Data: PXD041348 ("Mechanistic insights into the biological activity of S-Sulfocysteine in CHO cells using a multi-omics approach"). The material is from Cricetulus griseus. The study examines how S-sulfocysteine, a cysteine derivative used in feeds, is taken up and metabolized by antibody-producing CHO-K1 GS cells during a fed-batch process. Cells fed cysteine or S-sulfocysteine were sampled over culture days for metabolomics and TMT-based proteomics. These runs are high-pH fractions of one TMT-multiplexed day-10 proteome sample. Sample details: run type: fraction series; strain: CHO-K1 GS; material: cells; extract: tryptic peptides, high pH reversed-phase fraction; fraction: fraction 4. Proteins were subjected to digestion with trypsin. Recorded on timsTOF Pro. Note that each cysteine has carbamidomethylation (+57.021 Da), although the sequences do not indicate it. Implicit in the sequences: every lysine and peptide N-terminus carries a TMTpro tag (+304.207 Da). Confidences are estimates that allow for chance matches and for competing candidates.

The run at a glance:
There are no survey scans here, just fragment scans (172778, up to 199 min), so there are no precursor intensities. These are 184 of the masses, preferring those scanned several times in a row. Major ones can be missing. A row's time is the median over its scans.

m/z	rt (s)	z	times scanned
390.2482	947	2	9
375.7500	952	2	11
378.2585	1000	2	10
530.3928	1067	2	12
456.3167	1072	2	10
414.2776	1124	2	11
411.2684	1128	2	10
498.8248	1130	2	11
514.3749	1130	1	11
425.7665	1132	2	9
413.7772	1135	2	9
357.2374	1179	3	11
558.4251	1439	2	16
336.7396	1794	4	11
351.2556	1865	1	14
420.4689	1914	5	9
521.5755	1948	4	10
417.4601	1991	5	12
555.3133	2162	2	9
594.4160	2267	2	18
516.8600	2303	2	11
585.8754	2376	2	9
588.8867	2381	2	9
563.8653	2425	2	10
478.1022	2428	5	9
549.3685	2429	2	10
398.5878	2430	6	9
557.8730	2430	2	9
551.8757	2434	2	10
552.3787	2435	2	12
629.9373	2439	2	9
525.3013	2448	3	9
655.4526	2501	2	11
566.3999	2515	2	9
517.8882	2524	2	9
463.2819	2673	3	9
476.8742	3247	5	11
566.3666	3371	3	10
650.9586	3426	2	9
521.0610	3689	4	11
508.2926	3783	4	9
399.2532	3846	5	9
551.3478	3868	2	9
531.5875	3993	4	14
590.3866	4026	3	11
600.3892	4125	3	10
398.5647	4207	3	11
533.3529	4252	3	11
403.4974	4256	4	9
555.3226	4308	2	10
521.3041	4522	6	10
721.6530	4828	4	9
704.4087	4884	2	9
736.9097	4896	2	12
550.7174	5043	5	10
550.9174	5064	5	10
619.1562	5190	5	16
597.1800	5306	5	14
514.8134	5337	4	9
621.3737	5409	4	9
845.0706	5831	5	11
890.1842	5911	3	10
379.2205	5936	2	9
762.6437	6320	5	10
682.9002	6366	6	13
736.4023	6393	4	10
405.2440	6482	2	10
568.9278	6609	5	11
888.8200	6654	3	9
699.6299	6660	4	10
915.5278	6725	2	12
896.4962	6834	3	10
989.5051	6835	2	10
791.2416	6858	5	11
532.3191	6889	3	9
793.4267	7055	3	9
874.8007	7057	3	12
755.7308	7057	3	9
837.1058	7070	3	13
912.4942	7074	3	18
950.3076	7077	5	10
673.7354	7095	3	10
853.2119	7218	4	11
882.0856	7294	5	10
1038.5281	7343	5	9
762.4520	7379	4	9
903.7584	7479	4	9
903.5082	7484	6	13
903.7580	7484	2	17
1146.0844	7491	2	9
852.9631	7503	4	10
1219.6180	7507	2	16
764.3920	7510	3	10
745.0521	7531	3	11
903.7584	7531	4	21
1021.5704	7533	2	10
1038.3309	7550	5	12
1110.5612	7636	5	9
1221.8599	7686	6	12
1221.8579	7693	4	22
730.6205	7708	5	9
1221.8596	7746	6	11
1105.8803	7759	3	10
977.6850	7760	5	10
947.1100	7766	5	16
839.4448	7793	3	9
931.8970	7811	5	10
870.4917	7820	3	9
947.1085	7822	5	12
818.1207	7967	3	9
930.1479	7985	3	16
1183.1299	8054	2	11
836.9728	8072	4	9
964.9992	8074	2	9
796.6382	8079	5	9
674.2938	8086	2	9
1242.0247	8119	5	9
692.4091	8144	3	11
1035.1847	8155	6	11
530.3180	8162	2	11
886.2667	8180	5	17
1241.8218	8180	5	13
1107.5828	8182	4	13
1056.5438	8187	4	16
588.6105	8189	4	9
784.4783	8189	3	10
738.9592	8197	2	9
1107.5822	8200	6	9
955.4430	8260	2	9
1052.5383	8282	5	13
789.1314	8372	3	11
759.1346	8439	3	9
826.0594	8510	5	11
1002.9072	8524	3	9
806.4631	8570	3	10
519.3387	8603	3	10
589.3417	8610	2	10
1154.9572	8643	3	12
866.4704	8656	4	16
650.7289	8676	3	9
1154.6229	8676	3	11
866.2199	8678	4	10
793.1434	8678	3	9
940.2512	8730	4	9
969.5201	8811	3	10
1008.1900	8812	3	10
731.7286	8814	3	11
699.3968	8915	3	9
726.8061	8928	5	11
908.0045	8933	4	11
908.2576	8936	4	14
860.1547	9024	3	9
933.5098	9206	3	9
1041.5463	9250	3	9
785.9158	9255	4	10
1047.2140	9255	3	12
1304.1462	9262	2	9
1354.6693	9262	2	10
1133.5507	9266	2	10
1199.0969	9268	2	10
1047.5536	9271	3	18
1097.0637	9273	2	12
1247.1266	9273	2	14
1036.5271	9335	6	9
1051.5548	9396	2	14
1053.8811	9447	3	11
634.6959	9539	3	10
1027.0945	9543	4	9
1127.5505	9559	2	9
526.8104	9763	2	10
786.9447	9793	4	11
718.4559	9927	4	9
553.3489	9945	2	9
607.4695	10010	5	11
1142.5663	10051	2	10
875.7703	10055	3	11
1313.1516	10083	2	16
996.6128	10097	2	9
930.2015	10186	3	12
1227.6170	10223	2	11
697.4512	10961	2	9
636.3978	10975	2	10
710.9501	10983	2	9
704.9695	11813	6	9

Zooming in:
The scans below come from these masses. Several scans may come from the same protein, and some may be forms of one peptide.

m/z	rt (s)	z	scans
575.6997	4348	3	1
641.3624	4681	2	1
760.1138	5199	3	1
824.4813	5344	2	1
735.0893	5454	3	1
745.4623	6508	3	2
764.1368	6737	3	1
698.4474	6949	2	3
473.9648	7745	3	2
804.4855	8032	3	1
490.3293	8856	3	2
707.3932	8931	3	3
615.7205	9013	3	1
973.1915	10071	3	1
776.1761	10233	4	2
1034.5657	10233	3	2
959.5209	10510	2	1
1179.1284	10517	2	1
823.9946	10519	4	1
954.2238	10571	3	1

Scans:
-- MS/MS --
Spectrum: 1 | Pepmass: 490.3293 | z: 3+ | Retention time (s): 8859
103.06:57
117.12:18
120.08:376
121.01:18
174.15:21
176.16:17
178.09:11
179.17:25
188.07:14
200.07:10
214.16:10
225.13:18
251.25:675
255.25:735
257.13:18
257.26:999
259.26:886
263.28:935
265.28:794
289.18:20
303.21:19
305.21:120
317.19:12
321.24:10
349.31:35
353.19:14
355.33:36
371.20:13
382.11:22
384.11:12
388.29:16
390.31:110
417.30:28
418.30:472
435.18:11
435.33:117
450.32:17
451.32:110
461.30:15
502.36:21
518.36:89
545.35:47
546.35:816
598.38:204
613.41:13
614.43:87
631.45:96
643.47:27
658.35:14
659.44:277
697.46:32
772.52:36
Top hit: IQLLVFK
P(correct): 0.95
Not ruled out: -
Protein: Eukaryotic translation initiation factor 3 subunit L (EIF3L, G3I505)
Fragment ions:
120.08 immonium F
305.21 intact tag
390.31 a(1)
418.30 b(1)
451.32 y(1)
518.36 a(2)
546.35 b(2)
598.38 y(2)
631.45 a(3)
659.44 b(3)
697.46 y(3)
772.52 b(4)

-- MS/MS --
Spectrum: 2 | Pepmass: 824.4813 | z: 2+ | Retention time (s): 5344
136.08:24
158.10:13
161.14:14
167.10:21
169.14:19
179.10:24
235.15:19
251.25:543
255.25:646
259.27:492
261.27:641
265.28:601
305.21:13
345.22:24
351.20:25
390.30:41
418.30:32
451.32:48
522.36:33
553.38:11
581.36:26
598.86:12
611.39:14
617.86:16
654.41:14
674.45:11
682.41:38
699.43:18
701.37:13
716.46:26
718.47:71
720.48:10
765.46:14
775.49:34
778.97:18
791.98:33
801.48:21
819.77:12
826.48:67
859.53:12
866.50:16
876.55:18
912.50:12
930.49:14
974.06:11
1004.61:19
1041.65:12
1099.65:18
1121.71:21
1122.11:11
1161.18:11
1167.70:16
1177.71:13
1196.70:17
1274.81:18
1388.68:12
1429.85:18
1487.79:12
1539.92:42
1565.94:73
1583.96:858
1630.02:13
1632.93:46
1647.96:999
Top hit: LYTTM[+15.9949]PVAK
P(correct): 0.90
Not ruled out: -
Protein: Eukaryotic translation initiation factor 3 subunit L (EIF3L, G3I505)
Fragment ions:
136.08 immonium Y
390.30 a(1)
418.30 b(1)
451.32 y(1)
522.36 y(2)
581.36 b(2)
654.41 a(3)
682.41 b(3)
718.47 y(4)
930.49 b(5)
1647.96 parent

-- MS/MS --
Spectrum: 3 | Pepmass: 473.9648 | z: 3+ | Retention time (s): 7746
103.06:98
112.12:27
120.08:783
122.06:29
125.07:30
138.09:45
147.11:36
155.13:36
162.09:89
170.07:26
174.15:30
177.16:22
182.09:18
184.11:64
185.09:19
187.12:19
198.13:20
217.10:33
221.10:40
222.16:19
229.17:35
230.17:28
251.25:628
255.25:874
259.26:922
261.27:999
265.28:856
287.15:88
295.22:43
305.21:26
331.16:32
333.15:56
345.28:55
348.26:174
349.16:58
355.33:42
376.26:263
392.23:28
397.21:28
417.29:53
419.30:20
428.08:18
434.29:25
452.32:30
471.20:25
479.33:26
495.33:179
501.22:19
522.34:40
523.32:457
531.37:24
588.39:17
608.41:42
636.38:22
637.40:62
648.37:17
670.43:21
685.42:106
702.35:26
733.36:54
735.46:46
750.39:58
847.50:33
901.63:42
Top hit: AFIVSFK
P(correct): 0.70
Not ruled out: -
Protein: Phosphopantothenate--cysteine ligase (Ppcs, G3IEX5), if the peptide is right
Fragment ions:
120.08 immonium F
305.21 intact tag
348.26 a(1)
376.26 b(1)
434.29 y(1)-NH3
495.33 a(2)
523.32 b(2)
608.41 a(3)
685.42 y(3)
735.46 b(4)

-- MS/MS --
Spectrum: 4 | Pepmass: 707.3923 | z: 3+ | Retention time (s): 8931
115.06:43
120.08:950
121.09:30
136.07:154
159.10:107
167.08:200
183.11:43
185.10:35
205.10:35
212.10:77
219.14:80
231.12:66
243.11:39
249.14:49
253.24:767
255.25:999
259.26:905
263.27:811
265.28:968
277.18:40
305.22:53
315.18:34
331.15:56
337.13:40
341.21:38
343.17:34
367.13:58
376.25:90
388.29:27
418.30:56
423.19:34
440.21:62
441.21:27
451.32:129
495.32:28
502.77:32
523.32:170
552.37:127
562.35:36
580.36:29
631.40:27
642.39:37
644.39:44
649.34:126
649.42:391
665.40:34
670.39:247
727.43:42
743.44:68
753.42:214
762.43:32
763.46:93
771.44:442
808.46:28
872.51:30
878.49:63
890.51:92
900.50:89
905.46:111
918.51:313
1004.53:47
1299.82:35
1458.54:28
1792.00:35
Top hit: AFFTFPNIDNPTK
P(correct): 0.99
Not ruled out: -
Protein: Heme oxygenase (Hmox1, G3IAI6)
Fragment ions:
120.08 immonium F
121.09 immonium F isotope
376.25 b(1)
440.21 internal PNID
451.32 y(1)
495.32 a(2)
523.32 b(2)
552.37 y(2)
642.39 a(3)
649.42 y(3)
670.39 b(3)
743.44 a(4)
753.42 b(4)-H2O
763.46 y(4)
771.44 b(4)
878.49 y(5)
890.51 a(5)
900.50 b(5)-H2O
918.51 b(5)

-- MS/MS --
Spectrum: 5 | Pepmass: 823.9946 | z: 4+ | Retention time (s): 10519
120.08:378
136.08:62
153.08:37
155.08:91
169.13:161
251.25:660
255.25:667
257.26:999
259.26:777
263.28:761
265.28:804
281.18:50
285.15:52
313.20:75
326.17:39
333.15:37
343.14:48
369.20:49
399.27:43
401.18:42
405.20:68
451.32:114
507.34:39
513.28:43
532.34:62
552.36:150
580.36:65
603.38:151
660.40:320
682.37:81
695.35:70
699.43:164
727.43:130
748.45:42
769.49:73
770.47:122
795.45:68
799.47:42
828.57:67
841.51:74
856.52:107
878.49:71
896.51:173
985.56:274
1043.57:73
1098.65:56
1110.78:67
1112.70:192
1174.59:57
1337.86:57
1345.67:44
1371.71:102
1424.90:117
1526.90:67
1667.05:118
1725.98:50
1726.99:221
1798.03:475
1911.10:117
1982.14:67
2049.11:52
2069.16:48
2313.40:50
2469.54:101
Top hit: NLAGPVEIIGNIMEISNLLNKK
P(correct): 0.90
Not ruled out: -
Protein: SH3 and PX domain-containing protein 2A (Sh3pxd2a, A0A8C2QLR4)
Fragment ions:
451.32 y(1)
532.34 b(2)
603.38 b(3)
660.40 b(4)
769.49 y(8)++
856.52 b(6)
985.56 b(7)
1098.65 b(8)
1337.86 y(6)
1424.90 y(7)
1667.05 y(9)
Apparently also in the isolation window: TEFLTFMNTELAAFTK (3+), giving y(3) 699.43, y(4) 770.47, b(4) 795.45, y(5) 841.51, b(6) 1043.57

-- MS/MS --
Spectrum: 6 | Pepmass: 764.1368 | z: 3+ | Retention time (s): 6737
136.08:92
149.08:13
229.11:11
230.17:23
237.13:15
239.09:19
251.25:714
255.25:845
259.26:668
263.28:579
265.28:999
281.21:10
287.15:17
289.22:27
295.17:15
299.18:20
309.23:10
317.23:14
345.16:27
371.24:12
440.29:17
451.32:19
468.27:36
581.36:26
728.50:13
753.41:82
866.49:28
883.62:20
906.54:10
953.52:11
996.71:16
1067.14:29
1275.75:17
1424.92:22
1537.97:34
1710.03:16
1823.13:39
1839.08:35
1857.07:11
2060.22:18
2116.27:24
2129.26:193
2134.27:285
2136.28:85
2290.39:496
Top hit: YLGDLSGGQVLKK
P(correct): 0.90
Not ruled out: -
Protein: Heme oxygenase (Hmox1, G3IAI6)
Fragment ions:
136.08 immonium Y
440.29 a(1)
451.32 y(1)
468.27 b(1)
581.36 b(2)
753.41 b(4)
866.49 b(5)
883.62 y(2)
953.52 b(6)
996.71 y(3)
1424.92 y(8)
1537.97 y(9)
1710.03 y(11)
1823.13 y(12)
2290.39 parent

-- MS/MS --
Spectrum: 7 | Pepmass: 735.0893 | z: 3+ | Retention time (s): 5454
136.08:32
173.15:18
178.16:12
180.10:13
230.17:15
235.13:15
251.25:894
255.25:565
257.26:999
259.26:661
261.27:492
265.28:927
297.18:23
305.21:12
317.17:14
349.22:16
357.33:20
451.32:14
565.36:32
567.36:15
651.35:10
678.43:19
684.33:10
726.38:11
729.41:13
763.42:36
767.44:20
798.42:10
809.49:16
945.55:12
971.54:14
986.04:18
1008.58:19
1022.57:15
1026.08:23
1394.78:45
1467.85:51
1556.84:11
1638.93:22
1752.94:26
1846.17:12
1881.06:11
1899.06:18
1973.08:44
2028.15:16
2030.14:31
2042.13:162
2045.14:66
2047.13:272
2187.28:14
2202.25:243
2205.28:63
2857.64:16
Top hit: TTYKYEMINK
P(correct): 0.90
Not ruled out: -
Protein: Eukaryotic translation initiation factor 3 subunit L (EIF3L, G3I505)
Fragment ions:
136.08 immonium Y
305.21 intact tag
451.32 y(1)
565.36 y(2)
729.41 parent-NH3+++
763.42 b(7)++
767.44 y(7)++
809.49 y(4)
1394.78 b(6)
1638.93 b(8)
1752.94 b(9)

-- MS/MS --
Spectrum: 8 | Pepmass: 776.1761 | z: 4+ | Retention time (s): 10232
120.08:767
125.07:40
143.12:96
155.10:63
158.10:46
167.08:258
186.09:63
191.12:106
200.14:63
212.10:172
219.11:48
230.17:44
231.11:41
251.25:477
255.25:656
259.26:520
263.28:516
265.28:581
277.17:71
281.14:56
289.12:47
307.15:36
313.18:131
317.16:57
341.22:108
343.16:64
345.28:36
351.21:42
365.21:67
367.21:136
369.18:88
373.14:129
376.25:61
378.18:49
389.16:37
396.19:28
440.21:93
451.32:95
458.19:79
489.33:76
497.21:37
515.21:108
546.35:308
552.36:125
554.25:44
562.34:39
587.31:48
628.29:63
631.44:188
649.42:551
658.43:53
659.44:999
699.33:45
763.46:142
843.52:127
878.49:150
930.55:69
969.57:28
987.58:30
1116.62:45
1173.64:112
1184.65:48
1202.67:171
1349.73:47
Relative to scan 4, the neutral mass is about 981.52 Da heavier. The peaks in common include scan 4's b(1), y(1), y(2), y(3), y(4) and y(5).
Top hit: ALGLPSSGEGLAFFTFPNIDNPTK
P(correct): 0.99
Not ruled out: -
Protein: Heme oxygenase (Hmox1, G3IAI6)
Fragment ions:
120.08 immonium F
191.12 internal AF-CO
212.10 internal PN
219.11 internal AF
343.16 internal NID
376.25 b(1)
378.18 internal FFT-H2O
396.19 internal FFT
440.21 internal PNID
451.32 y(1)
458.19 internal PSSGE
489.33 b(2)
515.21 internal PSSGEG
546.35 b(3)
552.36 y(2)
554.25 internal PNIDN
631.44 a(4)
649.42 y(3)
659.44 b(4)
763.46 y(4)
843.52 b(6)
878.49 y(5)
930.55 b(7)
969.57 b(8)-H2O
987.58 b(8)
1116.62 b(9)
1173.64 b(10)
1184.65 y(8)-H2O
1202.67 y(8)
1349.73 y(9)

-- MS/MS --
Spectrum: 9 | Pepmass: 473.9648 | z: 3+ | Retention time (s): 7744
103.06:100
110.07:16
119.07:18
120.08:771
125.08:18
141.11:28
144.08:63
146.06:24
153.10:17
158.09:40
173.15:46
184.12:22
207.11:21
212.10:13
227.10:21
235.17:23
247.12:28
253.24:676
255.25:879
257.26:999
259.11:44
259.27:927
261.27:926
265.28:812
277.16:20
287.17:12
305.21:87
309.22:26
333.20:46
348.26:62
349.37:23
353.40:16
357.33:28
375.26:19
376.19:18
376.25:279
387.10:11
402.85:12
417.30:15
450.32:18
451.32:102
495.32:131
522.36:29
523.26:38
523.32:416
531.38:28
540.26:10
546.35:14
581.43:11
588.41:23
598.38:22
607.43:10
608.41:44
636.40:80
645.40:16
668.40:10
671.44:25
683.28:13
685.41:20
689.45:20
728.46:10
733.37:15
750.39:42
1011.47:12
Top hit: AFIVSFK
P(correct): 0.98
Not ruled out: -
Protein: Phosphopantothenate--cysteine ligase (Ppcs, G3IEX5)
Fragment ions:
120.08 immonium F
305.21 intact tag
348.26 a(1)
376.25 b(1)
451.32 y(1)
495.32 a(2)
523.32 b(2)
598.38 y(2)
608.41 a(3)
636.40 b(3)
668.40 y(3)-NH3
685.41 y(3)

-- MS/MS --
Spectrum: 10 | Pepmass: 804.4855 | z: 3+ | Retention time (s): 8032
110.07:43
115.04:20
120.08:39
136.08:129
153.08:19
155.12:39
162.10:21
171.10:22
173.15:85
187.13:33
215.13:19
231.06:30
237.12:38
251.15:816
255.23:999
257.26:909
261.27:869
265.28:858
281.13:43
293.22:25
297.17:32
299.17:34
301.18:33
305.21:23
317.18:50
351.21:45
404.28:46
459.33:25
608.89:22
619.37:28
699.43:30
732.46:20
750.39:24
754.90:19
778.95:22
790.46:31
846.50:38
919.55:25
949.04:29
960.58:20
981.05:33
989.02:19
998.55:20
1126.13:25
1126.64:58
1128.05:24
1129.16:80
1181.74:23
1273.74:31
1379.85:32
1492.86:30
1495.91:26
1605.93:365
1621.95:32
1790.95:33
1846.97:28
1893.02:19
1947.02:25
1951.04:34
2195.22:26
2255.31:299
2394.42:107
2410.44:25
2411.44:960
Top hit: VLGTDELYGYLKK
P(correct): 0.90
Not ruled out: -
Protein: Casein kinase II subunit alpha (Csnk2a2, A0A8C2LCN7)
Fragment ions:
136.08 immonium Y
305.21 intact tag
404.28 b(1)
608.89 y(5)++
790.46 b(5)
919.55 y(10)++
981.05 b(12)++
1379.85 y(6)
1621.95 y(8)

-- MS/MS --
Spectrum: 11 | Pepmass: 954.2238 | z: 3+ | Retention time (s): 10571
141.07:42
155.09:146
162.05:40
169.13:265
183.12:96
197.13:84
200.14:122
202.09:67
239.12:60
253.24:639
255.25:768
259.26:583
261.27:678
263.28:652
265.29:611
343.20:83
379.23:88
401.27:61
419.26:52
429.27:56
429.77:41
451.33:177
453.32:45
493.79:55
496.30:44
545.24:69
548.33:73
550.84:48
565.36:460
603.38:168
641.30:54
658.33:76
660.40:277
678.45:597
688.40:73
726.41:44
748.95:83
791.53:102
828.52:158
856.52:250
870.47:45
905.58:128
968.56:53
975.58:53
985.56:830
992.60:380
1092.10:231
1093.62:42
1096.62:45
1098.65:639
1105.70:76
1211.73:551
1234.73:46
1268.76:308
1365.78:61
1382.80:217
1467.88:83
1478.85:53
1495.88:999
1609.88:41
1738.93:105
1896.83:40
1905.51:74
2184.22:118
Compared with scan 5, the neutral mass is about 432.30 Da lighter. The peaks in common include that scan's b(3), b(4), b(6), b(7), b(8) and y(1). Moved by the same mass: that scan's y(6) to 905.58 (y(5) here), y(7) to 992.60 (y(6) here), y(9) to 1234.73 (y(8) here).
Top hit: NLAGPVEIIGNIMEISNLLNK
P(correct): 0.99
Not ruled out: -
Protein: SH3 and PX domain-containing protein 2A (Sh3pxd2a, A0A8C2QLR4)
Fragment ions:
169.13 internal PV-CO
197.13 internal PV
451.33 y(1)
548.33 y(2)-NH3
565.36 y(2)
603.38 b(3)
660.40 b(4)
678.45 y(3)
791.53 y(4)
828.52 a(6)
856.52 b(6)
905.58 y(5)
975.58 y(6)-NH3
985.56 b(7)
992.60 y(6)
1098.65 b(8)
1105.70 y(7)
1211.73 b(9)
1234.73 y(8)
1268.76 b(10)
1365.78 y(9)
1382.80 b(11)
1467.88 a(12)
1478.85 y(10)
1495.88 b(12)
1609.88 b(13)-NH3
1738.93 b(14)-NH3
2184.22 y(17)-NH3

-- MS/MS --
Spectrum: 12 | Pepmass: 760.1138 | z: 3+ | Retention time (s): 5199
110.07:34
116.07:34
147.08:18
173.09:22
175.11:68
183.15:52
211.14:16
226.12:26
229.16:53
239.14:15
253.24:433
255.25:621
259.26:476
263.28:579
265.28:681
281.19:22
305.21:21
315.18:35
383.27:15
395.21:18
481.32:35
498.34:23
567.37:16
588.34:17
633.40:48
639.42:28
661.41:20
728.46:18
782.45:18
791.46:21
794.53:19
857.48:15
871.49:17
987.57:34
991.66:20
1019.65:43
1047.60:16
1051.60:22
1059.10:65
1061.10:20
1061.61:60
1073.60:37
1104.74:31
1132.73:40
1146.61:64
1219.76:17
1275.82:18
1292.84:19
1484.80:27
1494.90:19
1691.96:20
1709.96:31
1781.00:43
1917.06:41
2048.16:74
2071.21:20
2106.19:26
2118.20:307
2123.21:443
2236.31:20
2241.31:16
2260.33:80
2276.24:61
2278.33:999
Top hit: GKPQISTSSSQAPLLR
P(correct): 0.90
Not ruled out: -
Protein: Heme oxygenase (Hmox1, G3IAI6)
Fragment ions:
305.21 intact tag
383.27 y(3)-H2O
498.34 y(4)
782.45 b(10)-H2O++
791.46 b(10)++
794.53 b(2)
871.49 y(8)
991.66 a(4)
1019.65 b(4)
1132.73 b(5)
1146.61 y(11)
1219.76 b(6)
1484.80 y(14)
1691.96 b(11)-H2O
1709.96 b(11)
1781.00 b(12)
2278.33 parent

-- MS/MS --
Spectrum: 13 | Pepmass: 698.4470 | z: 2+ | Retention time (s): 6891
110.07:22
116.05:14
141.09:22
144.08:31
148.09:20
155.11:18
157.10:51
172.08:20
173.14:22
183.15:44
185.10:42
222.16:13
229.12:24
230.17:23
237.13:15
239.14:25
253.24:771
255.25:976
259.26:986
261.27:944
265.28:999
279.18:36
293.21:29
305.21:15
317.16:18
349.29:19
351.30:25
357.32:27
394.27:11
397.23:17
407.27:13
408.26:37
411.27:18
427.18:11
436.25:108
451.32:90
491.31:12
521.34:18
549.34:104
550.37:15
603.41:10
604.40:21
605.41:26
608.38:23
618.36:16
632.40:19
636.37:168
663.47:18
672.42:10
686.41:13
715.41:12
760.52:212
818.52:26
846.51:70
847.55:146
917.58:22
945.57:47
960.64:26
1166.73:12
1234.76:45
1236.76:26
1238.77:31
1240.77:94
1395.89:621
Top hit: MLSPLVK
P(correct): 0.90
Not ruled out: -
Protein: Phosphopantothenate--cysteine ligase (Ppcs, G3IEX5)
Fragment ions:
305.21 intact tag
408.26 a(1)
436.25 b(1)
451.32 y(1)
521.34 a(2)
549.34 b(2)
608.38 a(3)
618.36 b(3)-H2O
636.37 b(3)
663.47 y(3)
715.41 b(4)-H2O
760.52 y(4)
818.52 a(5)
846.51 b(5)
847.55 y(5)
917.58 a(6)
945.57 b(6)
960.64 y(6)
1395.89 parent

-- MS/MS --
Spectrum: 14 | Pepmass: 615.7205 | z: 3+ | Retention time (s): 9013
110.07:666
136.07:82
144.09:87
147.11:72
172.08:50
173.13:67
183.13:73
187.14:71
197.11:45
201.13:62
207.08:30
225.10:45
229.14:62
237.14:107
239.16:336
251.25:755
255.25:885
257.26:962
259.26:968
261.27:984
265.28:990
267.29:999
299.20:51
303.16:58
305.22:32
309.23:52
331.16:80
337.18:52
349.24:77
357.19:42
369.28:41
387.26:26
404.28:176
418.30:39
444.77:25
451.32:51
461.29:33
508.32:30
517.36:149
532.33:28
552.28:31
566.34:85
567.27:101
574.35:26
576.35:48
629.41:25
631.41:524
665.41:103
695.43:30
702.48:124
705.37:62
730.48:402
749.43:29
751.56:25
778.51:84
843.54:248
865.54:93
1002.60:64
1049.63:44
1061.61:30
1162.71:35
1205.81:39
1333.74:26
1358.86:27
Top hit: VLNVLHSLVDK
P(correct): 0.99
Not ruled out: -
Protein: Eukaryotic translation initiation factor 3 subunit L (EIF3L, G3I505)
Fragment ions:
110.07 immonium H
404.28 b(1)
451.32 y(1)
517.36 b(2)
566.34 y(2)
631.41 b(3)
665.41 y(3)
702.48 a(4)
730.48 b(4)
778.51 y(4)
865.54 y(5)
1002.60 y(6)
1049.63 b(7)-H2O
1162.71 b(8)-H2O

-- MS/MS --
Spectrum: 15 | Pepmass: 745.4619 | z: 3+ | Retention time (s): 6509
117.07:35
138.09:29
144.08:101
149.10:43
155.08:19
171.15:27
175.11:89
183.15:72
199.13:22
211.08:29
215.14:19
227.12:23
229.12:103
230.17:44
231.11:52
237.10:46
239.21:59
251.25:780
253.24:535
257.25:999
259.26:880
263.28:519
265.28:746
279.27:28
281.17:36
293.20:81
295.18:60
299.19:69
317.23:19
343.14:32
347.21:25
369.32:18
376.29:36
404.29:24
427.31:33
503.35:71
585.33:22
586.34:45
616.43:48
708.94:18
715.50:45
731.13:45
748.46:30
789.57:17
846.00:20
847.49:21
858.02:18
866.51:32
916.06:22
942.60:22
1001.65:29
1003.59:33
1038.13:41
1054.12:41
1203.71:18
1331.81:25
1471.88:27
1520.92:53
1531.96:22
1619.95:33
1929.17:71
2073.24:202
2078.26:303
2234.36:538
Top hit: VVLVTSGGTKVPLEAR
P(correct): 0.90
Not ruled out: -
Protein: Phosphopantothenate--cysteine ligase (Ppcs, G3IEX5)
Fragment ions:
376.29 a(1)
404.29 b(1)
503.35 b(2)
585.33 y(5)
616.43 b(3)
715.50 b(4)
858.02 y(14)-NH3++
866.51 y(14)++
916.06 y(15)++
942.60 b(7)-H2O
1331.81 y(10)
2234.36 parent

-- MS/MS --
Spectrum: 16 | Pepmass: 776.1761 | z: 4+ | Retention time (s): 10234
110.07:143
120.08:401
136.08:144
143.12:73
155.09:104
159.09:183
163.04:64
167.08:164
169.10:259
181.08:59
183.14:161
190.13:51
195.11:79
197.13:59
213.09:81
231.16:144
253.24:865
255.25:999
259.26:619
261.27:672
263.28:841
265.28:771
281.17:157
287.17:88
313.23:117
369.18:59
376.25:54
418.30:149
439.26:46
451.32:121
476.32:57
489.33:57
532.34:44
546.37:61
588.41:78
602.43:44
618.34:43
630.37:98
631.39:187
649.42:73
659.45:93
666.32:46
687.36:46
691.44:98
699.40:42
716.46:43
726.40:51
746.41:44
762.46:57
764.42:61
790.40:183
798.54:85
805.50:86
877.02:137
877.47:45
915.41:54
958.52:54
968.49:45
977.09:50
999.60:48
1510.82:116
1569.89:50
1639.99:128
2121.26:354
Same precursor as scan 8 and at about the same time. Recurring here: that scan's b(1), b(2), b(3), b(4), y(1) and y(3).
Top hit: ALGLPSSGEGLAFFTFPNIDNPTK
P(correct): 0.90
Not ruled out: -
Protein: Heme oxygenase (Hmox1, G3IAI6)
Fragment ions:
120.08 immonium F
376.25 b(1)
451.32 y(1)
489.33 b(2)
546.37 b(3)
649.42 y(3)
659.45 b(4)

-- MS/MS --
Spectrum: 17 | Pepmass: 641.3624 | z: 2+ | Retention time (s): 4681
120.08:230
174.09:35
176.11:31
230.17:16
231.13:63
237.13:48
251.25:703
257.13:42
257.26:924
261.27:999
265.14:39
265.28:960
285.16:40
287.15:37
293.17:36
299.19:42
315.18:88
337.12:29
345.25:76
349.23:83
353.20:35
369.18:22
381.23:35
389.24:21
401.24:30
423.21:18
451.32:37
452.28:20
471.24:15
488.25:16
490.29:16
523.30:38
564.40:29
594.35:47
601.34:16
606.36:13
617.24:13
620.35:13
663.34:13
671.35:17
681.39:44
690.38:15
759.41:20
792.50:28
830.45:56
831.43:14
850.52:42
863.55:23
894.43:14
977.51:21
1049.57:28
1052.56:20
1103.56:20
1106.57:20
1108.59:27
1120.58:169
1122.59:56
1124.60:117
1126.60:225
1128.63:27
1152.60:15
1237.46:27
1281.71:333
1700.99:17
Top hit: FAASLGAQGR
P(correct): 0.90
Not ruled out: -
Protein: Phosphopantothenate--cysteine ligase (Ppcs, G3IEX5)
Fragment ions:
120.08 immonium F
452.28 b(1)
471.24 y(5)-NH3
488.25 y(5)
594.35 b(3)
601.34 y(6)
671.35 y(7)-NH3
681.39 b(4)
759.41 y(8)
830.45 y(9)

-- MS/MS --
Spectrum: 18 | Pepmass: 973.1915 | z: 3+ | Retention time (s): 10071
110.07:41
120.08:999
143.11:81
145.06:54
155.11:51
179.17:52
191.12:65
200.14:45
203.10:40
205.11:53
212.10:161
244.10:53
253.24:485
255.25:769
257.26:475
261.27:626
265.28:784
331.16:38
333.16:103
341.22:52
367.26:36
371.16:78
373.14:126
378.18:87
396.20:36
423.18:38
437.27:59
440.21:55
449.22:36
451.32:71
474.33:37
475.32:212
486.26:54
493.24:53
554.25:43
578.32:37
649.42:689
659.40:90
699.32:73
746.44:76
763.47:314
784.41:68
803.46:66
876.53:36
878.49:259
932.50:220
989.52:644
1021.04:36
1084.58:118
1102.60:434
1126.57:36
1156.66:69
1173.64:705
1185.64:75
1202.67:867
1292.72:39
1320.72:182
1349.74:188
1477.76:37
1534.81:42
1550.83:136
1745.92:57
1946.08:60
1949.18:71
Against scan 8, the neutral mass is about 184.12 Da lighter. The peaks in common include that scan's y(1), y(3), y(4), y(5), y(8) and y(9). Shifted by that mass: that scan's b(4) to 475.32 (b(2) here), b(6) to 659.40 (b(4) here), b(7) to 746.44 (b(5) here), b(8) to 803.46 (b(6) here), b(9) to 932.50 (b(7) here).
Top hit: GLPSSGEGLAFFTFPNIDNPTK
P(correct): 0.99
Not ruled out: -
Protein: Heme oxygenase (Hmox1, G3IAI6)
Fragment ions:
120.08 immonium F
212.10 internal PN
244.10 internal GEG
440.21 internal PNID
451.32 y(1)
475.32 b(2)
554.25 internal PNIDN
649.42 y(3)
659.40 b(4)
746.44 b(5)
763.47 y(4)
803.46 b(6)
878.49 y(5)
932.50 b(7)
989.52 b(8)
1084.58 b(9)-H2O
1102.60 b(9)
1173.64 b(10)
1185.64 y(8)-NH3
1202.67 y(8)
1292.72 a(11)
1320.72 b(11)
1349.74 y(9)
1550.83 b(13)-H2O

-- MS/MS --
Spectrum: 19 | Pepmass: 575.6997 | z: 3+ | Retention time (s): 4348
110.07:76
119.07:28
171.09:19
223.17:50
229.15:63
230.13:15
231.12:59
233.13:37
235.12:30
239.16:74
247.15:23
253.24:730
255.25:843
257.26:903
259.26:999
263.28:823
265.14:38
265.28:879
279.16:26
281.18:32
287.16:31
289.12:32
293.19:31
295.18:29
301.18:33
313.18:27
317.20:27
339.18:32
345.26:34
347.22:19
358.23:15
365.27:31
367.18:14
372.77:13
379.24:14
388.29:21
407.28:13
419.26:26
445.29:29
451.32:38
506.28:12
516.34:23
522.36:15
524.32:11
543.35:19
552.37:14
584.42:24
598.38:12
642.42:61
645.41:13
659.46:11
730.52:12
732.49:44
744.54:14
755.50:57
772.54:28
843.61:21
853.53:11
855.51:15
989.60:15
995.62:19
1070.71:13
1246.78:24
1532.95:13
Top hit: RVVLVTSGGTK
P(correct): 0.90
Not ruled out: -
Protein: Phosphopantothenate--cysteine ligase (Ppcs, G3IEX5)
Fragment ions:
451.32 y(1)
543.35 b(2)-NH3
552.37 y(2)
642.42 b(3)-NH3
659.46 b(3)
744.54 a(4)
755.50 b(4)-NH3
772.54 b(4)
1246.78 y(10)-H2O

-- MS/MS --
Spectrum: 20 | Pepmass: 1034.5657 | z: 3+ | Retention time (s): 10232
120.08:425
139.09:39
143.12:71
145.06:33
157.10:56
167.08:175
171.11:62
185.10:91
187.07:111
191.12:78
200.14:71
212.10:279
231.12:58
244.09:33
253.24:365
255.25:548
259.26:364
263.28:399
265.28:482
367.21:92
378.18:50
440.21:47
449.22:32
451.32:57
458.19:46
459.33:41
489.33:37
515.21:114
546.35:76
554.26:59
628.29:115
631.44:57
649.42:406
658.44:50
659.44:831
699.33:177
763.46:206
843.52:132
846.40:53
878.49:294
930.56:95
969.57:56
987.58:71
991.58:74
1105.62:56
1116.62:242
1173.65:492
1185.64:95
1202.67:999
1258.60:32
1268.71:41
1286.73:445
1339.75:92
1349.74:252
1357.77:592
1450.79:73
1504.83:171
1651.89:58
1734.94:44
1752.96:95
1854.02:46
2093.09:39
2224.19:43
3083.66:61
The same neutral mass as scan 8, in a different charge state and at about the same time. Shared peaks include that scan's b(9), b(10), y(1), y(3), y(4), y(5), y(8) and y(9).
Top hit: ALGLPSSGEGLAFFTFPNIDNPTK
P(correct): 0.99
Not ruled out: -
Protein: Heme oxygenase (Hmox1, G3IAI6)
Fragment ions:
120.08 immonium F
143.12 internal LG-CO
171.11 internal LG
187.07 internal GE
244.09 internal GEG
440.21 internal PNID
451.32 y(1)
458.19 internal PSSGE
489.33 b(2)
515.21 internal PSSGEG
546.35 b(3)
554.26 internal PNIDN
649.42 y(3)
659.44 b(4)
763.46 y(4)
843.52 b(6)
878.49 y(5)
930.56 b(7)
969.57 b(8)-H2O
987.58 b(8)
991.58 y(6)
1105.62 y(7)
1116.62 b(9)
1173.65 b(10)
1185.64 y(8)-NH3
1202.67 y(8)
1268.71 b(11)-H2O
1286.73 b(11)
1339.75 b(12)-H2O
1349.74 y(9)
1357.77 b(12)
1450.79 y(10)
1504.83 b(13)
1651.89 b(14)
1734.94 b(15)-H2O
1752.96 b(15)
2093.09 b(18)-H2O
2224.19 b(19)

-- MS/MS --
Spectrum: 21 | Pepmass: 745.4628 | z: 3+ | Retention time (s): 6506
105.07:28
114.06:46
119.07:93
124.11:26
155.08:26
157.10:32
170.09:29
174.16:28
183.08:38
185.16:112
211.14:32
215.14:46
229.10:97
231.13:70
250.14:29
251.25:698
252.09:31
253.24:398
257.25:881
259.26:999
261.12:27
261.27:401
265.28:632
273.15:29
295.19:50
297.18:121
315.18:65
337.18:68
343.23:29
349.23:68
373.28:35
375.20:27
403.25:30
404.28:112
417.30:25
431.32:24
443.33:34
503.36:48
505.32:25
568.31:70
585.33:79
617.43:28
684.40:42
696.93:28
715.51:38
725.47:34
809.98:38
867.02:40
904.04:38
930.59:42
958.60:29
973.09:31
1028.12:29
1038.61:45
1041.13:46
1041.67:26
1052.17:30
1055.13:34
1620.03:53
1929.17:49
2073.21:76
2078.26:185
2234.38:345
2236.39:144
Same precursor as scan 15 and at about the same time. The peaks in common include that scan's b(1), b(2), b(4) and y(5).
Top hit: VVLVTSGGTKVPLEAR
P(correct): 0.90
Not ruled out: -
Protein: Phosphopantothenate--cysteine ligase (Ppcs, G3IEX5)
Fragment ions:
375.20 y(3)
404.28 b(1)
503.36 b(2)
568.31 y(5)-NH3
585.33 y(5)
684.40 y(6)
715.51 b(4)
809.98 y(13)++
930.59 b(13)++
2234.38 parent

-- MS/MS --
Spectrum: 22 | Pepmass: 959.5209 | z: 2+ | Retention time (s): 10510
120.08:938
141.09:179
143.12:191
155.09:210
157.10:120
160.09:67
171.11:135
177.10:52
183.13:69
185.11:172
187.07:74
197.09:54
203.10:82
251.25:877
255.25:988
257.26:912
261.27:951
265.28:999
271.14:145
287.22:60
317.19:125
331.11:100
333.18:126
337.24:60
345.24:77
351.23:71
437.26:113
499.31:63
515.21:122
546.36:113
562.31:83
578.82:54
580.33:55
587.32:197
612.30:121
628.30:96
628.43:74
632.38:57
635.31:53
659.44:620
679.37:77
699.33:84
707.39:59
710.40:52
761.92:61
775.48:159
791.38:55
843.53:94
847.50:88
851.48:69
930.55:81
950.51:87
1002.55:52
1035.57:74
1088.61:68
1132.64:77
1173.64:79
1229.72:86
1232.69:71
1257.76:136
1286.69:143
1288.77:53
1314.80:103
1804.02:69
Top hit: ALGLPSSGEGLAFFTF
P(correct): 0.50
Not ruled out: -
Protein: Heme oxygenase (Hmox1, G3IAI6), if the peptide is right
Fragment ions:
120.08 immonium F
546.36 b(3)
659.44 b(4)
843.53 b(6)
930.55 b(7)
950.51 parent-H2O++
1173.64 b(10)

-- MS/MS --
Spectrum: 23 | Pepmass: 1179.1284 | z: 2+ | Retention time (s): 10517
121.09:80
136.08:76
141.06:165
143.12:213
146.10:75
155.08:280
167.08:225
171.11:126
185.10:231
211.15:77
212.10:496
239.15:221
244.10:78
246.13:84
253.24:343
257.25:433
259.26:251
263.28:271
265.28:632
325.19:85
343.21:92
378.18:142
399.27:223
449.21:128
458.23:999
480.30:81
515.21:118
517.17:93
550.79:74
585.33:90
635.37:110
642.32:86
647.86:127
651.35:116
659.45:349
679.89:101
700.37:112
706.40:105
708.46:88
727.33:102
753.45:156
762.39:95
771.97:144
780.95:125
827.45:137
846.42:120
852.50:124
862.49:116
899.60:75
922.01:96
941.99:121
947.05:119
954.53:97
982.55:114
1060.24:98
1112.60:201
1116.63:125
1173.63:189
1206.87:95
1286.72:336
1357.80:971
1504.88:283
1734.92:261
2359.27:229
Relative to scan 20, the neutral mass is about 744.43 Da lighter. The peaks in common include scan 20's b(4), b(9), b(10) and b(11). Shifted by that mass: that scan's y(8) to 458.23 (y(4) here).
Top hit: ALGLPSSGEGLAFFTFPNID
P(correct): 0.55
Not ruled out: -
Protein: Heme oxygenase (Hmox1, G3IAI6), if the peptide is right
Fragment ions:
458.23 y(4)
659.45 b(4)
1116.63 b(9)
1173.63 b(10)
1286.72 b(11)
1734.92 b(15)-H2O

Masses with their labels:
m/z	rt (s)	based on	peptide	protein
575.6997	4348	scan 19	RVVLVTSGGTK	Ppcs
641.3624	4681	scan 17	FAASLGAQGR	Ppcs
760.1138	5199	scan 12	GKPQISTSSSQAPLLR	Hmox1
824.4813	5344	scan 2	LYTTM[+15.9949]PVAK	EIF3L
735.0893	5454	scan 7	TTYKYEMINK	EIF3L
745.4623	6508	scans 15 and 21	VVLVTSGGTKVPLEAR	Ppcs
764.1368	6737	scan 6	YLGDLSGGQVLKK	Hmox1
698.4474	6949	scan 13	MLSPLVK	Ppcs
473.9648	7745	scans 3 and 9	AFIVSFK	Ppcs
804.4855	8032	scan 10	VLGTDELYGYLKK	Csnk2a2
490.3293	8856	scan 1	IQLLVFK	EIF3L
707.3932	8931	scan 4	AFFTFPNIDNPTK	Hmox1
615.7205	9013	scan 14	VLNVLHSLVDK	EIF3L
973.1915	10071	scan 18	GLPSSGEGLAFFTFPNIDNPTK	Hmox1
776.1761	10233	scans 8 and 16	ALGLPSSGEGLAFFTFPNIDNPTK	Hmox1
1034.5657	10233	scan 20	ALGLPSSGEGLAFFTFPNIDNPTK	Hmox1
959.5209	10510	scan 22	ALGLPSSGEGLAFFTF (only a guess)	Hmox1, if the peptide is right
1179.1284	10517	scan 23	ALGLPSSGEGLAFFTFPNID (uncertain)	Hmox1, if the peptide is right
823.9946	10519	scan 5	NLAGPVEIIGNIMEISNLLNKK	Sh3pxd2a
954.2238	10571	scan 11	NLAGPVEIIGNIMEISNLLNK	Sh3pxd2a

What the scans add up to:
- Scans 1, 2, 7 and 14: 4 peptides of Eukaryotic translation initiation factor 3 subunit L (EIF3L, G3I505). These scans cover residues 229-239, 355-364, 468-476 and 490-496 of its 1354 residues.
- Scans 4, 6, 8, 12, 16, 18 and 20: 5 peptides of Heme oxygenase (Hmox1, G3IAI6). These scans cover residues 138-150, 155-178 and 256-271 of its 290 residues. Scans 22 and 23 may belong here too.
- Scans 5 and 11: 2 peptides of SH3 and PX domain-containing protein 2A (Sh3pxd2a, A0A8C2QLR4). These scans cover residues 333-354 of its 1125 residues.
- Scans 9, 13, 15, 17, 19 and 21: 5 peptides of Phosphopantothenate--cysteine ligase (Ppcs, G3IEX5). These scans cover residues 26-52, 213-219 and 225-231 of its 311 residues. Scan 3 may belong here too.